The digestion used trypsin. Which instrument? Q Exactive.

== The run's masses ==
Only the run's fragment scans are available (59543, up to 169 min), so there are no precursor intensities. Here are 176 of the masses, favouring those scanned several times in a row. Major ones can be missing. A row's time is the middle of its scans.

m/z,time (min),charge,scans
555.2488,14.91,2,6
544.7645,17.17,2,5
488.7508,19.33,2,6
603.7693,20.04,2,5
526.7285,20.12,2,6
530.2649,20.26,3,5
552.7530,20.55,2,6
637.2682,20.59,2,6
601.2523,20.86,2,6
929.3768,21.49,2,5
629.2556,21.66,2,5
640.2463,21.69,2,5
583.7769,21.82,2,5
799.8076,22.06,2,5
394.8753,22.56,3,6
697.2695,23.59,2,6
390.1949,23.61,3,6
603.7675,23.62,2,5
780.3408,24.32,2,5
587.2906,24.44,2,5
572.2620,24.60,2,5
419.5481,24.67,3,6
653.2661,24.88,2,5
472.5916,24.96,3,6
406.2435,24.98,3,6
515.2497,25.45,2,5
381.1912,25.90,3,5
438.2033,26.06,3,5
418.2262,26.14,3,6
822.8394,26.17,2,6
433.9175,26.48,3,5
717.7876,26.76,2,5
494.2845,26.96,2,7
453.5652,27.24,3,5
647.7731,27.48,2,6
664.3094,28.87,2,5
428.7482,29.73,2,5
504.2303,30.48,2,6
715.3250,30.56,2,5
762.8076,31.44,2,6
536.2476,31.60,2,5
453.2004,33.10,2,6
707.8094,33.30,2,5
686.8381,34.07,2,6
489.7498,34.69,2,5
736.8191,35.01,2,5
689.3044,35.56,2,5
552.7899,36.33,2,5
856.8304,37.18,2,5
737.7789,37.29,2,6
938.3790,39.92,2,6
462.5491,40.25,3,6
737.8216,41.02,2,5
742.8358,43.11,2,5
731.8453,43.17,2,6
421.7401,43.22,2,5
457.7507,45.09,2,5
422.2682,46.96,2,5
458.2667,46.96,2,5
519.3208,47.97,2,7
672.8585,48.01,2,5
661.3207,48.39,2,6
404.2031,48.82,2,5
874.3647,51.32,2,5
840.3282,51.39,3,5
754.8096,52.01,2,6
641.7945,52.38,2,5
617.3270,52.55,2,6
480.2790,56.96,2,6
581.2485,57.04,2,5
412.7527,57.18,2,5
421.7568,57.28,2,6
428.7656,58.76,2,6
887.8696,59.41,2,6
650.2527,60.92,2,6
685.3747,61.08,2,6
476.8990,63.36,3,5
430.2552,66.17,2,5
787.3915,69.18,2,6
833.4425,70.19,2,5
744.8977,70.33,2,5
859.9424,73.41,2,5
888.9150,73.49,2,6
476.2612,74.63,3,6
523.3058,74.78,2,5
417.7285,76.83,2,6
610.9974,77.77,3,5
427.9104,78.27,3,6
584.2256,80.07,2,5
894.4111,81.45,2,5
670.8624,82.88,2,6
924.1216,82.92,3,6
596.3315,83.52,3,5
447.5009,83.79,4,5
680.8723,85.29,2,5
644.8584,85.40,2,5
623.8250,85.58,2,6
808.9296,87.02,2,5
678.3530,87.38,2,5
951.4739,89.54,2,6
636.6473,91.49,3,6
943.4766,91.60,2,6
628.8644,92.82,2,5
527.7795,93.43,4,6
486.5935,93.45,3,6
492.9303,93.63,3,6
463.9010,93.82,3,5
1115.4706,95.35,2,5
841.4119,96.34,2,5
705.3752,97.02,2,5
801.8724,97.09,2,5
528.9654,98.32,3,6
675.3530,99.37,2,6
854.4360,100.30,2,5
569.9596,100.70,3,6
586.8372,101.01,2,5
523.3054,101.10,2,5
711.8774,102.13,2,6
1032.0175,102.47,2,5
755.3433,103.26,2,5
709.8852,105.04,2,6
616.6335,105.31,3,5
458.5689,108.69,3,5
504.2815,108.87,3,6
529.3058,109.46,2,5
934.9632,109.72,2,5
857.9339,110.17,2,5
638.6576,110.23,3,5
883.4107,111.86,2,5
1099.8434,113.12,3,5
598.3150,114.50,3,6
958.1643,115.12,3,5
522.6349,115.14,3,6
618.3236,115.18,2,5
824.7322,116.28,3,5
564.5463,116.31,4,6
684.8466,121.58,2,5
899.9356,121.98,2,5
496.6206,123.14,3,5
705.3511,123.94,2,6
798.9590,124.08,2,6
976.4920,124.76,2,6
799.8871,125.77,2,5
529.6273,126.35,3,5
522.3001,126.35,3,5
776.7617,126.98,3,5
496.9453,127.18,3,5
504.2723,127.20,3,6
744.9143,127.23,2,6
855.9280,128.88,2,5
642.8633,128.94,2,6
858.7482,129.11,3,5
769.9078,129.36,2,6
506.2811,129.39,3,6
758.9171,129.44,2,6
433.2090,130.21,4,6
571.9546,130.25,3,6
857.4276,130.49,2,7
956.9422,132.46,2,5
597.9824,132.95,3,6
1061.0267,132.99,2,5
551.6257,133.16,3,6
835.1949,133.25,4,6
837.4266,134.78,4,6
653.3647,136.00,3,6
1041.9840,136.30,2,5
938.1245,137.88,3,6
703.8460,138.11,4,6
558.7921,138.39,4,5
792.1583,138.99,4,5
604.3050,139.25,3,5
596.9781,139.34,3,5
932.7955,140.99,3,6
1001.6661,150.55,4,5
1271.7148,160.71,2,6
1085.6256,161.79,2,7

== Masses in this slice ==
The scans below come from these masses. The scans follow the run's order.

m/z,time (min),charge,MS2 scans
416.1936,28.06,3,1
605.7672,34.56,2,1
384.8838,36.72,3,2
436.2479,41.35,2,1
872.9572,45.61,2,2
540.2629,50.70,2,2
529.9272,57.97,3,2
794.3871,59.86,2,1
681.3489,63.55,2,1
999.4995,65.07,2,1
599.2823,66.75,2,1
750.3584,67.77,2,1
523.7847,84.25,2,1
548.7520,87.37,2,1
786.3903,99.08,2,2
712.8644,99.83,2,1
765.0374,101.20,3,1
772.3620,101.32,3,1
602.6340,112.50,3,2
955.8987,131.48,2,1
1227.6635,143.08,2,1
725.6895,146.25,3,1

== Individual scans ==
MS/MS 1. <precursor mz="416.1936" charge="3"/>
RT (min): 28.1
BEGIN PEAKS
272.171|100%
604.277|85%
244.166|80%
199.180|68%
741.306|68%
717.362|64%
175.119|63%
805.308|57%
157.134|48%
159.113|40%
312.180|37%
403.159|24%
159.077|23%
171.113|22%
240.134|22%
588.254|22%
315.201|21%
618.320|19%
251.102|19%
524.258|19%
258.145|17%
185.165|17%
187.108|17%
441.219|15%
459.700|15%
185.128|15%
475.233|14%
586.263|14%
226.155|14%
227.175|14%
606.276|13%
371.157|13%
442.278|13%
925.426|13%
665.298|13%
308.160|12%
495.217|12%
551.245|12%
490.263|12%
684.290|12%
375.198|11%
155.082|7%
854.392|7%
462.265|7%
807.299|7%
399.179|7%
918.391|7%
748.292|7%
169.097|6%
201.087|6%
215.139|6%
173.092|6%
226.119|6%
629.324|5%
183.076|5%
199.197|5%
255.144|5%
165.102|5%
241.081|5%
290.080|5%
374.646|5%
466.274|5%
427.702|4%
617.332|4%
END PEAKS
What each peak is: 175.119 [y1]; 312.180 [y2]; 441.219 [y3]; 588.254 [y4]; 748.292 [y5]; 374.646 [y5++]; 805.308 [y6]; 403.159 [y6++]; 918.391 [y7]; 459.700 [y7++]; 495.217 [y8++]; 159.077 [b2]; 258.145 [b3]; 524.258 [y4-CH4SO]; 684.290 [y5-CH4SO]; 741.306 [y6-CH4SO]; 371.157 [y6-CH4SO++]; 854.392 [y7-CH4SO]; 427.702 [y7-CH4SO++]; 925.426 [y8-CH4SO]; 240.134 [b3-H2O]
First choice: ASVALGC(+57.02)M(+15.99)EHR
Confidence in the match: confident

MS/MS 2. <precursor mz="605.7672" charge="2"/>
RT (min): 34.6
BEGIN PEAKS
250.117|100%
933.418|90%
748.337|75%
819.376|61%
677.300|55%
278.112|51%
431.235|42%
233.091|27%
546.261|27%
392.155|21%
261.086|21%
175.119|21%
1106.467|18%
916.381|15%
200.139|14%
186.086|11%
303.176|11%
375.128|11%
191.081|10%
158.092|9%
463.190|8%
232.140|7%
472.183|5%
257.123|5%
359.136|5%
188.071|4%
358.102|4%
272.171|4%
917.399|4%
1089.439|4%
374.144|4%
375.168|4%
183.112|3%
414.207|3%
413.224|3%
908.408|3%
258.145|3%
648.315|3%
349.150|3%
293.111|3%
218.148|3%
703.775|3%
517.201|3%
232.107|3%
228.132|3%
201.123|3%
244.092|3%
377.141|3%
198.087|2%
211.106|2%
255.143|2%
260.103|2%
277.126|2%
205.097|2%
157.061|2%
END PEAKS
What each peak is: 175.119 [y1]; 232.140 [y2]; 303.176 [y3]; 431.235 [y4]; 546.261 [y5]; 677.300 [y6]; 748.337 [y7]; 819.376 [y8]; 933.418 [y9]; 278.112 [b2]; 392.155 [b3]; 463.190 [b4]; 158.092 [y1-NH3]; 413.224 [y4-H2O]; 414.207 [y4-NH3]; 260.103 [b2-H2O]; 261.086 [b2-NH3]; 374.144 [b3-H2O]; 375.128 [b3-NH3]; 517.201 [b5-NH3]; 250.117 [a2]; 186.086 [NA internal]; 244.092 [DQ internal]; 257.123 [NAA internal]; 349.150 [YNA internal]
First choice: NYNAAMDQAGR
Confidence in the match: confident

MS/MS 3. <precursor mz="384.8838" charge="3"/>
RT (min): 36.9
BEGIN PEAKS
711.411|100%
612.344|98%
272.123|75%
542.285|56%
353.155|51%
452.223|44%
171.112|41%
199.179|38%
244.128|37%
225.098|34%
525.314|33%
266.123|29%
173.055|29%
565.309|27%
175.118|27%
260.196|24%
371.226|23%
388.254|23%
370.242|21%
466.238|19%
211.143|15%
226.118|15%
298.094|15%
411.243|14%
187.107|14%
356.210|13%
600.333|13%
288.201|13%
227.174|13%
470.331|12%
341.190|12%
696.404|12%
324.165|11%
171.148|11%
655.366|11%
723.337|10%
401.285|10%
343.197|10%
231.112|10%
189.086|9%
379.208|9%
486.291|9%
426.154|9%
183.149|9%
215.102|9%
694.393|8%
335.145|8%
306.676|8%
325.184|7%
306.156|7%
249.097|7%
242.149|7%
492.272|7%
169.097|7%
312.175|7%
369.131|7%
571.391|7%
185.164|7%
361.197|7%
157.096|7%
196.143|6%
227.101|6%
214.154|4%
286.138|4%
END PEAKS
What each peak is: 260.196 [y2]; 388.254 [y3]; 525.314 [y4]; 612.344 [y5]; 306.676 [y5++]; 711.411 [y6]; 356.210 [y6++]; 171.112 [b2]; 286.138 [b3]; 370.242 [y3-H2O]; 371.226 [y3-NH3]; 379.208 [precursor-NH3+++]; 272.123 [VDG internal]; 306.156 [VSH-H2O internal]; 324.165 [VSH internal]; 335.145 [SHQ-H2O internal]; 343.197 [GVVS internal]; 353.155 [SHQ internal]; 452.223 [VSHQ internal]; 466.238 [SHQI internal]
First choice: AVDGVVSHQIK
Confidence in the match: confident

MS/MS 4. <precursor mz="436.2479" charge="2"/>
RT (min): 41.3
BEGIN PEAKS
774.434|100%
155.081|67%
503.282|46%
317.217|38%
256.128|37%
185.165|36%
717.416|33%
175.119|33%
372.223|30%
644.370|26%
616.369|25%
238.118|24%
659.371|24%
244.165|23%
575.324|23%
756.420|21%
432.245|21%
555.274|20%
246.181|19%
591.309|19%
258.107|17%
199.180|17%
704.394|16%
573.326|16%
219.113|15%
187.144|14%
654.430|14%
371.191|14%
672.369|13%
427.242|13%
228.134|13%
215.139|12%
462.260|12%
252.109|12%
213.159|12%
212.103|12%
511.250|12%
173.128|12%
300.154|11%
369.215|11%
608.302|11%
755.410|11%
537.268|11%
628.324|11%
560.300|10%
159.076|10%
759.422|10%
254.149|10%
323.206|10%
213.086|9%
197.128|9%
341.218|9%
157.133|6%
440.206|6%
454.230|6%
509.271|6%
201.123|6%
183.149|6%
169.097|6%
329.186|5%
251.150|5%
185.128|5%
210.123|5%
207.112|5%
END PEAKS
What each peak is: 246.181 [y2]; 317.217 [y3]; 432.245 [y4]; 503.282 [y5]; 616.369 [y6]; 717.416 [y7]; 774.434 [y8]; 155.081 [b2]; 256.128 [b3]; 369.215 [b4]; 555.274 [b6]; 756.420 [y8-H2O]; 238.118 [b3-H2O]; 537.268 [b6-H2O]; 608.302 [b7-H2O]; 228.134 [a3]; 341.218 [a4]; 427.242 [precursor-H2O++]; 157.133 [IA-CO internal]; 159.076 [GT internal]; 185.128 [IA internal]; 187.144 [TI-CO internal]; 197.128 [TI-H2O internal]; 215.139 [TI internal]; 258.107 [ADA internal]; 300.154 [IAD internal]; 371.191 [IADA internal]
First choice: PGTIADAVK
Confidence in the match: confident

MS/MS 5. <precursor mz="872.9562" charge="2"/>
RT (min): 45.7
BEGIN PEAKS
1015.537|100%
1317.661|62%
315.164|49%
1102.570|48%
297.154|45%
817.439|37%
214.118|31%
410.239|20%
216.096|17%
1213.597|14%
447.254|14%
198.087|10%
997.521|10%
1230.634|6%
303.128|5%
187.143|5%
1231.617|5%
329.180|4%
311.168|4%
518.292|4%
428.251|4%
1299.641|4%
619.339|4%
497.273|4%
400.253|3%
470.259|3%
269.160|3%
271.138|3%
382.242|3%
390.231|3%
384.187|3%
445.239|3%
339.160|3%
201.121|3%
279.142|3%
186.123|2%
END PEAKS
What each peak is: 390.231 [y4]; 447.254 [y5]; 518.292 [y6]; 619.339 [y7]; 817.439 [y9]; 1015.537 [y11]; 1102.570 [y12]; 1230.634 [y13]; 1317.661 [y14]; 214.118 [b2]; 315.164 [b3]; 428.251 [b4]; 997.521 [y11-H2O]; 1213.597 [y13-NH3]; 1299.641 [y14-H2O]; 297.154 [b3-H2O]; 410.239 [b4-H2O]; 497.273 [b5-H2O]; 186.123 [a2]; 400.253 [a4]; 198.087 [NT-H2O internal]; 201.121 [IS internal]; 216.096 [NT internal]; 303.128 [SQS internal]; 311.168 [NTI-H2O internal]; 329.180 [NTI internal]
First choice: VNTISQSPTPTTAGSGVK
Confidence in the match: confident

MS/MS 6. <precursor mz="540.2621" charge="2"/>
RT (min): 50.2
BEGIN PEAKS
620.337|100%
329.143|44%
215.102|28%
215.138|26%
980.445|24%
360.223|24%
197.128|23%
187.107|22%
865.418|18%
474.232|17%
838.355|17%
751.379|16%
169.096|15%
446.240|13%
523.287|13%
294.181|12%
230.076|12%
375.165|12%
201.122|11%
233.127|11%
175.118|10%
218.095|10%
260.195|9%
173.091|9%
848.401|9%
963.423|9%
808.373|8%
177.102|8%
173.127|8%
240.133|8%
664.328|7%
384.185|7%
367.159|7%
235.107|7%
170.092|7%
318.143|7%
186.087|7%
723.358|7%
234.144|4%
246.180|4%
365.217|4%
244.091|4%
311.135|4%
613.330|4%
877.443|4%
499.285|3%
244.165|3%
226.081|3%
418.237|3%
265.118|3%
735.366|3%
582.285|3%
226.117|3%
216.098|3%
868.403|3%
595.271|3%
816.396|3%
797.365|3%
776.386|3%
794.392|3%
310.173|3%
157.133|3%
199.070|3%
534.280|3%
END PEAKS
What each peak is: 246.180 [y2]; 360.223 [y4]; 523.287 [y5]; 620.337 [y6]; 751.379 [y7]; 865.418 [y8]; 980.445 [y9]; 215.102 [b2]; 329.143 [b3]; 848.401 [y8-NH3]; 963.423 [y9-NH3]; 311.135 [b3-H2O]; 187.107 [a2]; 230.076 [DN internal]; 318.143 [PYG internal]; 375.165 [PYGG internal]; 474.232 [PYGGV internal]
First choice: VDNMPYGGVK
Confidence in the match: confident

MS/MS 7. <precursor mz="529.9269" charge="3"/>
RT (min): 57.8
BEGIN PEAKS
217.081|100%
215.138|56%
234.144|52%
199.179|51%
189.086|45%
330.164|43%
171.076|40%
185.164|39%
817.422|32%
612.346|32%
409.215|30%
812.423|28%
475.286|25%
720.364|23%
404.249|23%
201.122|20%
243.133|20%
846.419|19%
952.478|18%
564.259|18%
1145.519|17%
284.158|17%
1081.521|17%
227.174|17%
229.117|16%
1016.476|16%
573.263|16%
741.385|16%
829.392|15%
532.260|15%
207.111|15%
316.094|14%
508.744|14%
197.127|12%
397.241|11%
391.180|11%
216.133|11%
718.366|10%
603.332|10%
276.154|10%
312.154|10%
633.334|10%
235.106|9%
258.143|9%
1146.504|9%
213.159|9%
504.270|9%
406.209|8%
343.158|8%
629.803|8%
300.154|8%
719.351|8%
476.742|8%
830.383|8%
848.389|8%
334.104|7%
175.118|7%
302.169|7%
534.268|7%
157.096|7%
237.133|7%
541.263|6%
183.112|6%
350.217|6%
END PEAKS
What each peak is: 234.144 [y2]; 404.249 [y4]; 475.286 [y5]; 612.346 [y6]; 741.385 [y7]; 812.423 [y8]; 1016.476 [y10]; 508.744 [y10++]; 1145.519 [y11]; 573.263 [y11++]; 629.803 [y12++]; 217.081 [b2]; 330.164 [b3]; 216.133 [y2-H2O]; 952.478 [y10-CH4SO]; 476.742 [y10-CH4SO++]; 1081.521 [y11-CH4SO]; 541.263 [y11-CH4SO++]; 564.259 [y11-H2O++]; 312.154 [b3-H2O]; 189.086 [a2]; 302.169 [a3]; 183.112 [IS-H2O internal]; 199.179 [LI-CO internal]; 201.122 [IS internal]; 215.138 [IE-CO internal]; 227.174 [LI internal]; 229.117 [DL internal]; 243.133 [IE internal]; 258.143 [GIS internal]; 300.154 [IEG internal]; 316.094 [EGM(+15.99)-H2O internal]; 334.104 [EGM(+15.99) internal]
First choice: TDLIEGM(+15.99)AEHAGISK
Confidence in the match: confident

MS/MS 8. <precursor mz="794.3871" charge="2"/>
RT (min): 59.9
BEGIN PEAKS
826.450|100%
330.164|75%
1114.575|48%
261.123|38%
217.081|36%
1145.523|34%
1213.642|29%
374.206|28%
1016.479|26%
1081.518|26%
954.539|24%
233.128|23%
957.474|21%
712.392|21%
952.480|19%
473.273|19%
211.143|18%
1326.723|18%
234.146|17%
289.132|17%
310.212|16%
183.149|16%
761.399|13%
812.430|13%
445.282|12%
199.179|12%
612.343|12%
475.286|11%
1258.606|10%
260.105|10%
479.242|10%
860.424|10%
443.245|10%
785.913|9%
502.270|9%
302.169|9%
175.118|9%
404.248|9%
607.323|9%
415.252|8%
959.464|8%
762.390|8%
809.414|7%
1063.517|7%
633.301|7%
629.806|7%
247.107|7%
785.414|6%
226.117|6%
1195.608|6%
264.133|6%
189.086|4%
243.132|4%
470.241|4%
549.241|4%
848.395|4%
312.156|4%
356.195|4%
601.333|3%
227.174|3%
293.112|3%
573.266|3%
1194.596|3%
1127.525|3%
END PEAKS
Same neutral mass as scan 7, at another charge, but 2 min later. The peaks in common include scan 7's y4, y5, y6, y8, y10, y11, y11++ and y12++.
What each peak is: 234.146 [y2]; 404.248 [y4]; 475.286 [y5]; 612.343 [y6]; 812.430 [y8]; 959.464 [y9]; 1016.479 [y10]; 1145.523 [y11]; 573.266 [y11++]; 1258.606 [y12]; 629.806 [y12++]; 217.081 [b2]; 330.164 [b3]; 443.245 [b4]; 952.480 [y10-CH4SO]; 1081.518 [y11-CH4SO]; 312.156 [b3-H2O]; 189.086 [a2]; 302.169 [a3]; 415.252 [a4]; 762.390 [precursor-CH4SO++]
First choice: TDLIEGM(+15.99)AEHAGISK
Confidence in the match: confident

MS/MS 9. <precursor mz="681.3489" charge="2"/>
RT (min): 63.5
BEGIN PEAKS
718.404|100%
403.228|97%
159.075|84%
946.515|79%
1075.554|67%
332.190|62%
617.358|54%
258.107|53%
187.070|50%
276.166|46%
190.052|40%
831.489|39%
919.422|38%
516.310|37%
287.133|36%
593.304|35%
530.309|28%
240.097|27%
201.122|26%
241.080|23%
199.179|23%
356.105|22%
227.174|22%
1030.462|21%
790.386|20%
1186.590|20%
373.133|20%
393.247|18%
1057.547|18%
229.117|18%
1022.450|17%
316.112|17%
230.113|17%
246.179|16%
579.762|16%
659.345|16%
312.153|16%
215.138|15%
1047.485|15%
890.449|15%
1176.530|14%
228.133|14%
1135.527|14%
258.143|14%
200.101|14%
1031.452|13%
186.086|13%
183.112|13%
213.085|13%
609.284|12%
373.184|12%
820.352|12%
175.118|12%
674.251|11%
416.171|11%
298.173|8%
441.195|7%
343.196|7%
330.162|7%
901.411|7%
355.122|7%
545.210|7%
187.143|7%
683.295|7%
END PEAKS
What each peak is: 332.190 [y3]; 403.228 [y4]; 516.310 [y5]; 617.358 [y6]; 718.404 [y7]; 831.489 [y8]; 946.515 [y9]; 1075.554 [y10]; 159.075 [b2]; 287.133 [b3]; 416.171 [b4]; 258.143 [y2-NH3]; 1057.547 [y10-H2O]; 1186.590 [y11-NH3]; 593.304 [y11-H2O++]; 186.086 [GQ internal]; 187.143 [LT-CO internal]; 200.101 [AQ internal]; 201.122 [DL-CO internal]; 215.138 [LT internal]; 229.117 [DL internal]; 230.113 [QE-CO internal]; 240.097 [QE-H2O internal]; 258.107 [QE internal]; 312.153 [DLT-H2O internal]; 330.162 [DLT internal]; 343.196 [TIAG internal]; 355.122 [QED-H2O internal]; 373.133 [QED internal]
First choice: SAQEDLTTIAGQK
Confidence in the match: confident

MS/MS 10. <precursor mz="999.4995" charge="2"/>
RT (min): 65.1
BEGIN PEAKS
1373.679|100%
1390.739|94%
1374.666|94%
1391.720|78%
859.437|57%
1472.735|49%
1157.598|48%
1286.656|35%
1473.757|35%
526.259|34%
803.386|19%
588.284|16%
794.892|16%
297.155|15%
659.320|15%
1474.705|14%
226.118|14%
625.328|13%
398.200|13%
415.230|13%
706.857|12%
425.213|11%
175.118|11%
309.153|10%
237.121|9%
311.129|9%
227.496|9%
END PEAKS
What each peak is: none made
First choice: none found

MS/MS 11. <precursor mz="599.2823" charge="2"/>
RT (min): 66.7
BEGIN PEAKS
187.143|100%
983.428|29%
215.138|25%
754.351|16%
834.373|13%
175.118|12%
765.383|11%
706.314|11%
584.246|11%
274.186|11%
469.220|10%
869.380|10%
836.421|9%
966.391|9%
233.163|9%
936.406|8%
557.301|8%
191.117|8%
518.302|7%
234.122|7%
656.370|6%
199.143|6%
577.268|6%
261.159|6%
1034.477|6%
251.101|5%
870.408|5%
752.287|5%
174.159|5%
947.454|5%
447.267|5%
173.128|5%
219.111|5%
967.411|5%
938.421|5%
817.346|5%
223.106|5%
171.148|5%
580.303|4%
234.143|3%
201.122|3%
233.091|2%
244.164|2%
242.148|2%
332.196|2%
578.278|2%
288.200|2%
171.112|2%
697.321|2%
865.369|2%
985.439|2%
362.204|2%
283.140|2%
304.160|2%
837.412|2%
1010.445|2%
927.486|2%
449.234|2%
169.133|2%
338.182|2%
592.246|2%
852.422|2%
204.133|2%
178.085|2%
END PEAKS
What each peak is: 175.118 [y1]; 304.160 [y2]; 577.268 [y4]; 706.314 [y5]; 834.373 [y6]; 947.454 [y7]; 1034.477 [y8]; 251.101 [b2]; 817.346 [y6-NH3]; 233.091 [b2-H2O]; 223.106 [a2]
First choice: YSIQEC(+57.02)IER
Confidence in the match: confident

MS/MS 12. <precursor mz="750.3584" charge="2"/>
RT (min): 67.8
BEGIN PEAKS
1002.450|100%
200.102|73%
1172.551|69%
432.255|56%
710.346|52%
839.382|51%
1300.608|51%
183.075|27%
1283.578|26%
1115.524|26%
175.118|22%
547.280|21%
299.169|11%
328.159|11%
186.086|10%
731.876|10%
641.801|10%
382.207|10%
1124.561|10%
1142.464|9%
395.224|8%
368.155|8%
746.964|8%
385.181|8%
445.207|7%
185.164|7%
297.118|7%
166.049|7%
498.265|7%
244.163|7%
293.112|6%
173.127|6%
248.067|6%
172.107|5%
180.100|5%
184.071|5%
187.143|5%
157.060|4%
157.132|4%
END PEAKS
What each peak is: 175.118 [y1]; 432.255 [y4]; 547.280 [y5]; 710.346 [y6]; 839.382 [y7]; 1002.450 [y8]; 1115.524 [y9]; 1172.551 [y10]; 1300.608 [y11]; 200.102 [b2]; 328.159 [b3]; 385.181 [b4]; 498.265 [b5]; 1283.578 [y11-NH3]; 641.801 [y11-H2O++]; 183.075 [b2-NH3]; 368.155 [b4-NH3]; 172.107 [a2]; 186.086 [QG internal]; 293.112 [YE internal]; 299.169 [QGL internal]
First choice: AQQGLYEYDAVSR
Confidence in the match: confident

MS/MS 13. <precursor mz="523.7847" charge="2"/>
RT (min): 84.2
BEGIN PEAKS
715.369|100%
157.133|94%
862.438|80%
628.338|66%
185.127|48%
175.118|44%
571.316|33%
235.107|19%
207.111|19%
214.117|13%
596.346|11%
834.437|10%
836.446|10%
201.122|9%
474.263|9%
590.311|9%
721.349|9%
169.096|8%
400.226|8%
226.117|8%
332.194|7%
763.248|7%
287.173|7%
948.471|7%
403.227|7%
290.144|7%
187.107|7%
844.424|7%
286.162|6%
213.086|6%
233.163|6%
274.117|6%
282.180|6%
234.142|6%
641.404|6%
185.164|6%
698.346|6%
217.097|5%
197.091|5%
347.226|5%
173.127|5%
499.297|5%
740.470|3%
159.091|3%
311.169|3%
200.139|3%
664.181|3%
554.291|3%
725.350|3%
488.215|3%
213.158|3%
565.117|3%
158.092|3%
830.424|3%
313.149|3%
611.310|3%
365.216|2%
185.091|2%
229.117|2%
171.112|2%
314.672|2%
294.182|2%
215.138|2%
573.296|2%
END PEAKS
What each peak is: 175.118 [y1]; 290.144 [y2]; 403.227 [y3]; 474.263 [y4]; 571.316 [y5]; 286.162 [y5++]; 628.338 [y6]; 314.672 [y6++]; 715.369 [y7]; 862.438 [y8]; 185.127 [b2]; 332.194 [b3]; 573.296 [b6]; 158.092 [y1-NH3]; 554.291 [y5-NH3]; 611.310 [y6-NH3]; 698.346 [y7-NH3]; 844.424 [y8-H2O]; 157.133 [a2]; 169.096 [PA internal]; 201.122 [LD-CO internal]; 207.111 [FS-CO internal]; 217.097 [FS-H2O internal]; 226.117 [GPA internal]; 229.117 [LD internal]; 235.107 [FS internal]; 282.180 [PAL internal]; 313.149 [SGPA internal]
First choice: ALFSGPALDR
Confidence in the match: confident

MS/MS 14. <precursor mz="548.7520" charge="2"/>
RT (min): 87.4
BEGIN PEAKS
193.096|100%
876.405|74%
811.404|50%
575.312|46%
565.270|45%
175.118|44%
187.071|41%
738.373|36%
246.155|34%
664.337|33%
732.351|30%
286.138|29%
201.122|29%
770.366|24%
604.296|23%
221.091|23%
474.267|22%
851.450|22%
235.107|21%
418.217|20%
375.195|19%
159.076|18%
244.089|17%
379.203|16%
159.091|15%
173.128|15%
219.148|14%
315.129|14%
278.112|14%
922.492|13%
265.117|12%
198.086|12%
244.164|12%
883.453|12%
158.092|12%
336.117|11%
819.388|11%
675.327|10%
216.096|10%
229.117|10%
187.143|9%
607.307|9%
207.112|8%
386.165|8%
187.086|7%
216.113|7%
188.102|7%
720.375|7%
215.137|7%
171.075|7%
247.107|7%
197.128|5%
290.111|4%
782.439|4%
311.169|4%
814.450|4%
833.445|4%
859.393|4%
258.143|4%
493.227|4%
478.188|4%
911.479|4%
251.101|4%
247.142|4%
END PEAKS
What each peak is: 175.118 [y1]; 418.217 [y3]; 604.296 [y4]; 675.327 [y5]; 732.351 [y6]; 819.388 [y7]; 876.405 [y8]; 221.091 [b2]; 278.112 [b3]; 158.092 [y1-NH3]; 193.096 [a2]; 198.086 [SGA-H2O internal]; 216.096 [SGA internal]; 159.091 [immonium W]
First choice: GYGSGAWGWR
Confidence in the match: confident

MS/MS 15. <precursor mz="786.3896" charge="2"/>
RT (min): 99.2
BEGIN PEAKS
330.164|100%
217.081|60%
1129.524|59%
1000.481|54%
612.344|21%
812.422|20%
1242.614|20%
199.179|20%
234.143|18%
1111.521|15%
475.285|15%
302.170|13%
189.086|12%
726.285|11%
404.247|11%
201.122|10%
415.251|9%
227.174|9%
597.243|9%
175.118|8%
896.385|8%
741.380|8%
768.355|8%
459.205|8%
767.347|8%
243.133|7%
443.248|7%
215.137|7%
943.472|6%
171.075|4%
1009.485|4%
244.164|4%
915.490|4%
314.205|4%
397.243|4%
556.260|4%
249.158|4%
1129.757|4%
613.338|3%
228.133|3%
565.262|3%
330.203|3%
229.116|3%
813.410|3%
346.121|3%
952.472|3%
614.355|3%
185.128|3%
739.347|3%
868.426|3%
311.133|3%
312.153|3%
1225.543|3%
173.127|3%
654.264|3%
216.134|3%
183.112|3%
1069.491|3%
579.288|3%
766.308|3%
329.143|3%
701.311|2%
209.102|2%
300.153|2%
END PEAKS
Against scan 7, the neutral mass is about 15.99 Da lighter. Recurring here: that scan's b2, b3, y2, y4, y5, y6, y7 and y8. Shifted by that mass, divided by the ion's charge: that scan's y10 to 1000.481, y11 to 1129.524, y11++ to 565.262.
What each peak is: 234.143 [y2]; 404.247 [y4]; 475.285 [y5]; 612.344 [y6]; 741.380 [y7]; 812.422 [y8]; 1000.481 [y10]; 1129.524 [y11]; 565.262 [y11++]; 1242.614 [y12]; 217.081 [b2]; 330.164 [b3]; 443.248 [b4]; 1225.543 [b12]; 216.134 [y2-H2O]; 330.203 [y3-NH3]; 1111.521 [y11-H2O]; 556.260 [y11-H2O++]; 312.153 [b3-H2O]; 189.086 [a2]; 302.170 [a3]; 415.251 [a4]; 173.127 [IS-CO internal]; 183.112 [IS-H2O internal]; 199.179 [LI-CO internal]; 201.122 [IS internal]; 209.102 [HA internal]; 215.137 [IE-CO internal]; 227.174 [LI internal]; 229.116 [DL internal]; 243.133 [IE internal]; 300.153 [IEG internal]
First choice: TDLIEGMAEHAGISK
Confidence in the match: confident

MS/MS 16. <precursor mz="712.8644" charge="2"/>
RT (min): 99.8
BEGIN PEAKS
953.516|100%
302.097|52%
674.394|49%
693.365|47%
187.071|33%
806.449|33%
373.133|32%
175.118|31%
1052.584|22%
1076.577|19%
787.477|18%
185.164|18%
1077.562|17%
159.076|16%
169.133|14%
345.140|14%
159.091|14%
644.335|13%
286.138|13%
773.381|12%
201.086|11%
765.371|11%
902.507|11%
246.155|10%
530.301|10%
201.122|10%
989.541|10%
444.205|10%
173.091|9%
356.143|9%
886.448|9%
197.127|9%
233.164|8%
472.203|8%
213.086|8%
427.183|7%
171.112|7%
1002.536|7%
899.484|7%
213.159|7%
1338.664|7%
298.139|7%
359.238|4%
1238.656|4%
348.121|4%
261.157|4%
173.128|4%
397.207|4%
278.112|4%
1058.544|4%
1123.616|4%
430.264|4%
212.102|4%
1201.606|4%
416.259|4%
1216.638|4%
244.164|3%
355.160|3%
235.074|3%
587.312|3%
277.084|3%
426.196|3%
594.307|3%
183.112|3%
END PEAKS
What each peak is: 175.118 [y1]; 246.155 [y2]; 416.259 [y4]; 530.301 [y5]; 693.365 [y6]; 806.449 [y7]; 953.516 [y8]; 1052.584 [y9]; 1123.616 [y10]; 1238.656 [y11]; 187.071 [b2]; 302.097 [b3]; 373.133 [b4]; 472.203 [b5]; 159.076 [a2]; 345.140 [a4]; 444.205 [a5]; 171.112 [AV internal]; 233.164 [FI-CO internal]; 261.157 [FI internal]; 278.112 [YN internal]; 286.138 [DAV internal]
First choice: GEDAVFIYNVAAR
Confidence in the match: confident

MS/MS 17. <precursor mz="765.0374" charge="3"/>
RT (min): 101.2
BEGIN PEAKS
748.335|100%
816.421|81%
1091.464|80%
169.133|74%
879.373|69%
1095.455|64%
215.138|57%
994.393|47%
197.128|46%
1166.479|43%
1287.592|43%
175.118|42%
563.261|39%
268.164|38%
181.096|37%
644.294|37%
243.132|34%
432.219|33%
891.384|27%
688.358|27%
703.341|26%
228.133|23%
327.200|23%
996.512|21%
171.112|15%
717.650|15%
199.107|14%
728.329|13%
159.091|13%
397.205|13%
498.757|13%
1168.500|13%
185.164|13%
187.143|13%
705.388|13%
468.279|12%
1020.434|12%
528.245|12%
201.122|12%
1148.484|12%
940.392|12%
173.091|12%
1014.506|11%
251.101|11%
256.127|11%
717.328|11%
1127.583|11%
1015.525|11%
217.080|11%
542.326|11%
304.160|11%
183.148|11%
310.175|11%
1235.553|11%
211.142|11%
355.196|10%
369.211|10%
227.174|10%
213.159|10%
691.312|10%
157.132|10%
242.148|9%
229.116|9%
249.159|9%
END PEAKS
What each peak is: 175.118 [y1]; 304.160 [y2]; 432.219 [y3]; 563.261 [y4]; 691.312 [y5]; 748.335 [y6]; 879.373 [y7]; 994.393 [y8]; 1095.455 [y9]; 1166.479 [y10]; 211.142 [b2]; 369.211 [b4]; 468.279 [b5]; 688.358 [b7]; 816.421 [b8]; 1014.506 [b10]; 1127.583 [b11]; 1148.484 [y10-H2O]; 996.512 [b10-H2O]; 183.148 [a2]; 171.112 [AV internal]; 173.091 [AT internal]; 181.096 [PT-H2O internal]; 187.143 [TL-CO internal]; 197.128 [TL-H2O internal]; 199.107 [PT internal]; 215.138 [TL internal]; 217.080 [TD internal]; 228.133 [AVG internal]; 256.127 [PSA internal]; 355.196 [PSAV internal]
First choice: IPSAVGYQPTLATDMGQMQER
Confidence in the match: confident

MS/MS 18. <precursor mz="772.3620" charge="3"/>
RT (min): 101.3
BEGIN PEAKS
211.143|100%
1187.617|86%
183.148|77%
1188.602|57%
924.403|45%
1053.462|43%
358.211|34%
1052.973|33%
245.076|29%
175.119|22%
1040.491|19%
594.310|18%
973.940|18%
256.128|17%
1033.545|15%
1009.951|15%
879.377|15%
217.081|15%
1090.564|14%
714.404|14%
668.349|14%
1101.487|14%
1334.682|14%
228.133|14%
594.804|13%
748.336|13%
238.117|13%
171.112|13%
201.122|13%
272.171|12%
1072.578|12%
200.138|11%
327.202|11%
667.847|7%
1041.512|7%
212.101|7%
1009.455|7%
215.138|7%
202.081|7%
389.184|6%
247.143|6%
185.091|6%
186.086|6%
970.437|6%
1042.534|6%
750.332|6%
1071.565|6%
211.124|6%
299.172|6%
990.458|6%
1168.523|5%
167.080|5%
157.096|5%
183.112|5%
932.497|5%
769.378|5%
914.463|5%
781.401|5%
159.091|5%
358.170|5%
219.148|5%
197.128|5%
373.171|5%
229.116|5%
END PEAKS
What each peak is: 175.119 [y1]; 748.336 [y6]; 879.377 [y7]; 750.332 [y13++]; 924.403 [y16++]; 973.940 [y17++]; 1009.455 [y18++]; 1052.973 [y19++]; 1101.487 [y20++]; 211.143 [b2]; 183.148 [a2]; 228.133 [AVG internal]; 238.117 [PSA-H2O internal]; 256.128 [PSA internal]; 389.184 [YQP internal]; 1009.951 [y18++ iso1]
First choice: IPSAVGYQPTLATDMGQMQER, carrying a sodium ion in place of a proton (+21.982 Da) at an undetermined site
Confidence in the match: possible

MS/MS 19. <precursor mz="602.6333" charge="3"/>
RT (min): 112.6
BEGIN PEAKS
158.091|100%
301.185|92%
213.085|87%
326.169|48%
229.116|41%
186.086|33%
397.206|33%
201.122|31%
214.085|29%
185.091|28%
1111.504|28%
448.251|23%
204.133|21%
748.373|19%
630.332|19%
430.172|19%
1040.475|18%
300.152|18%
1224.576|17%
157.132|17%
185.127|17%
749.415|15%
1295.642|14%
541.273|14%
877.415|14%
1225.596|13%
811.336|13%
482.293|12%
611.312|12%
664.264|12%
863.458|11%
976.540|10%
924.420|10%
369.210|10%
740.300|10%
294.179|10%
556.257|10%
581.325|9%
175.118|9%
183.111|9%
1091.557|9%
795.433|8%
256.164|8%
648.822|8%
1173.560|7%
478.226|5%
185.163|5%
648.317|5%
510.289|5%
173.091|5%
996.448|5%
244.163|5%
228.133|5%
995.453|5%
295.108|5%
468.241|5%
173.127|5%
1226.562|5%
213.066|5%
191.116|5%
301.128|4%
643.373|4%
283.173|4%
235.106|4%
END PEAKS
What each peak is: 204.133 [y2]; 301.185 [y3]; 448.251 [y4]; 611.312 [y5]; 748.373 [y6]; 877.415 [y7]; 1040.475 [y8]; 1111.504 [y9]; 556.257 [y9++]; 1295.642 [y11]; 648.317 [y11++]; 186.086 [b2]; 283.173 [y3-H2O]; 158.091 [a2]; 256.164 [ALA internal]; 300.152 [DLA internal]; 326.169 [PDL internal]; 397.206 [APDL internal]; 510.289 [PDLAL internal]; 581.325 [PDLALA internal]; 648.822 [y11++ iso1]
First choice: NAPDLALAYEHYFPGK
Confidence in the match: confident

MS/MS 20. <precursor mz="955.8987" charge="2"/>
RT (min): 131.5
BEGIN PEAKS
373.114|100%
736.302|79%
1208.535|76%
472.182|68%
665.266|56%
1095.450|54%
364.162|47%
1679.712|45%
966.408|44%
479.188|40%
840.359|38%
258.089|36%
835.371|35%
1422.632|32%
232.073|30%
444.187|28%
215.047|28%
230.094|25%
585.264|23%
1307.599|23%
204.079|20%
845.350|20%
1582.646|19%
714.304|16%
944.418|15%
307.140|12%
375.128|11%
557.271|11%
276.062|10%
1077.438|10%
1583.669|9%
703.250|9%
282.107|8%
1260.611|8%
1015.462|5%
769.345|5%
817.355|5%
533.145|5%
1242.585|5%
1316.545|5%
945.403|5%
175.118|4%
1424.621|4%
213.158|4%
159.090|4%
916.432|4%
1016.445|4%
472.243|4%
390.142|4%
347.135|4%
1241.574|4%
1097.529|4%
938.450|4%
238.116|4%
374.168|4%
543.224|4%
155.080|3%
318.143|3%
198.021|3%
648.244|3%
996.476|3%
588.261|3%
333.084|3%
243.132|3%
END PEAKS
What each peak is: 307.140 [y2]; 364.162 [y3]; 479.188 [y4]; 665.266 [y5]; 736.302 [y6]; 835.371 [y7]; 966.408 [y8]; 1095.450 [y9]; 1208.535 [y10]; 1307.599 [y11]; 1422.632 [y12]; 1582.646 [y13]; 1679.712 [y14]; 840.359 [y14++]; 232.073 [b2]; 703.250 [b6]; 347.135 [y3-NH3]; 648.244 [y5-NH3]; 817.355 [y7-H2O]; 1077.438 [y9-H2O]; 204.079 [a2]; 213.158 [VL internal]; 230.094 [C(+57.02)P-CO internal]; 243.132 [LE internal]; 258.089 [C(+57.02)P internal]; 276.062 [C(+57.02)D internal]; 333.084 [DGC(+57.02) internal]; 373.114 [PC(+57.02)D internal]; 375.128 [C(+57.02)DV internal]; 472.182 [PC(+57.02)DV internal]; 533.145 [C(+57.02)PC(+57.02)D internal]; 585.264 [PC(+57.02)DVL internal]; 714.304 [PC(+57.02)DVLE internal]; 159.090 [immonium W]
First choice: AC(+57.02)PC(+57.02)DVLEMVAWDGC(+57.02)K
Confidence in the match: confident

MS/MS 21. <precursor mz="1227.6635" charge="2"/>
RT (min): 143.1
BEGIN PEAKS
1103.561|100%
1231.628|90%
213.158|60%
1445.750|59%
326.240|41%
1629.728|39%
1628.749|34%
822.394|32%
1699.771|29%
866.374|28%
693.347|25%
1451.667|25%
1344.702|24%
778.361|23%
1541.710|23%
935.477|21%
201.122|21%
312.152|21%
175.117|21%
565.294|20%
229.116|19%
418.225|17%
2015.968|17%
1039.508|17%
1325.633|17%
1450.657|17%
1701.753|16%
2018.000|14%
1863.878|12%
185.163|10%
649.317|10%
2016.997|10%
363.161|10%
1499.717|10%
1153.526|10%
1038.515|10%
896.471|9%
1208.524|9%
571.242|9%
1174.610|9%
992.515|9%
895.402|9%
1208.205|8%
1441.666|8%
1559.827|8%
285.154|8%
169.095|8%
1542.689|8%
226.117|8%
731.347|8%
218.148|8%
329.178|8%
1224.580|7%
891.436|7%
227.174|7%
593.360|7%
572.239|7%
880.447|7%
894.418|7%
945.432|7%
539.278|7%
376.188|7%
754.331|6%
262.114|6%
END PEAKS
What each peak is: 218.148 [y2]; 418.225 [y4]; 565.294 [y5]; 693.347 [y7]; 822.394 [y8]; 935.477 [y9]; 1103.561 [y11]; 1174.610 [y12]; 1231.628 [y13]; 1344.702 [y14]; 1445.750 [y15]; 2015.968 [y21]; 213.158 [b2]; 326.240 [b3]; 896.471 [b9]; 201.122 [y2-NH3]; 329.178 [y3-H2O]; 593.360 [b6-NH3]; 185.163 [a2]; 169.095 [AP internal]; 226.117 [GAP internal]; 227.174 [LL internal]; 285.154 [LGN internal]; 539.278 [PAIEGA internal]
First choice: VLLLGNGDNITLGAPAIEGAFAEAK
Confidence in the match: confident

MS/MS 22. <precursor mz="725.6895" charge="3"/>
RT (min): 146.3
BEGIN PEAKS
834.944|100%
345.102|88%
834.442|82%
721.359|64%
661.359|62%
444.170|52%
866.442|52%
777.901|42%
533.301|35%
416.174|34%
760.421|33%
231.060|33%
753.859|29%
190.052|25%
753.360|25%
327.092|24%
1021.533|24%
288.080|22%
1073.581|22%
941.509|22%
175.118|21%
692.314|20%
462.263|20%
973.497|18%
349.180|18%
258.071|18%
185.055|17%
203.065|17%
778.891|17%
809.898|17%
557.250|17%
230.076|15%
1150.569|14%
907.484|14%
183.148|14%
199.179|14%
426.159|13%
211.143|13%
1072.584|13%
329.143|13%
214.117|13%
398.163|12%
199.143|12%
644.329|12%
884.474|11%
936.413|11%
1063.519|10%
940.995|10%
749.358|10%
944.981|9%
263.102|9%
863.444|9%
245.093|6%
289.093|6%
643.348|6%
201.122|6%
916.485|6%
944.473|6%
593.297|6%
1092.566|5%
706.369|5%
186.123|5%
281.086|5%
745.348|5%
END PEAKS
What each peak is: none made
First choice: no confident match

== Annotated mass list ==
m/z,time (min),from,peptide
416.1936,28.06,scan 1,ASVALGC(+57.02)M(+15.99)EHR
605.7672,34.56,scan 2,NYNAAMDQAGR
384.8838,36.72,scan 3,AVDGVVSHQIK
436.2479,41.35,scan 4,PGTIADAVK
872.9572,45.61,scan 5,VNTISQSPTPTTAGSGVK
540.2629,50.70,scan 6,VDNMPYGGVK
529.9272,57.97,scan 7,TDLIEGM(+15.99)AEHAGISK
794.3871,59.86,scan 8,TDLIEGM(+15.99)AEHAGISK
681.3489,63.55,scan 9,SAQEDLTTIAGQK
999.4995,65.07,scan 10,unassigned
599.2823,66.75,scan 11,YSIQEC(+57.02)IER
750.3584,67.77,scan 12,AQQGLYEYDAVSR
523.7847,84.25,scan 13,ALFSGPALDR
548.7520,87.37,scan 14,GYGSGAWGWR
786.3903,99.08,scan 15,TDLIEGMAEHAGISK
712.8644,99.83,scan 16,GEDAVFIYNVAAR
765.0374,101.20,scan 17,IPSAVGYQPTLATDMGQMQER
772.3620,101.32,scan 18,IPSAVGYQPTLATDMGQMQER with a sodium ion in place of a proton (+21.982 Da) (unlocalised) (only a guess)
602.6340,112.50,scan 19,NAPDLALAYEHYFPGK
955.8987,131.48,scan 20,AC(+57.02)PC(+57.02)DVLEMVAWDGC(+57.02)K
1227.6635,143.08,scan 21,VLLLGNGDNITLGAPAIEGAFAEAK
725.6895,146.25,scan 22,unassigned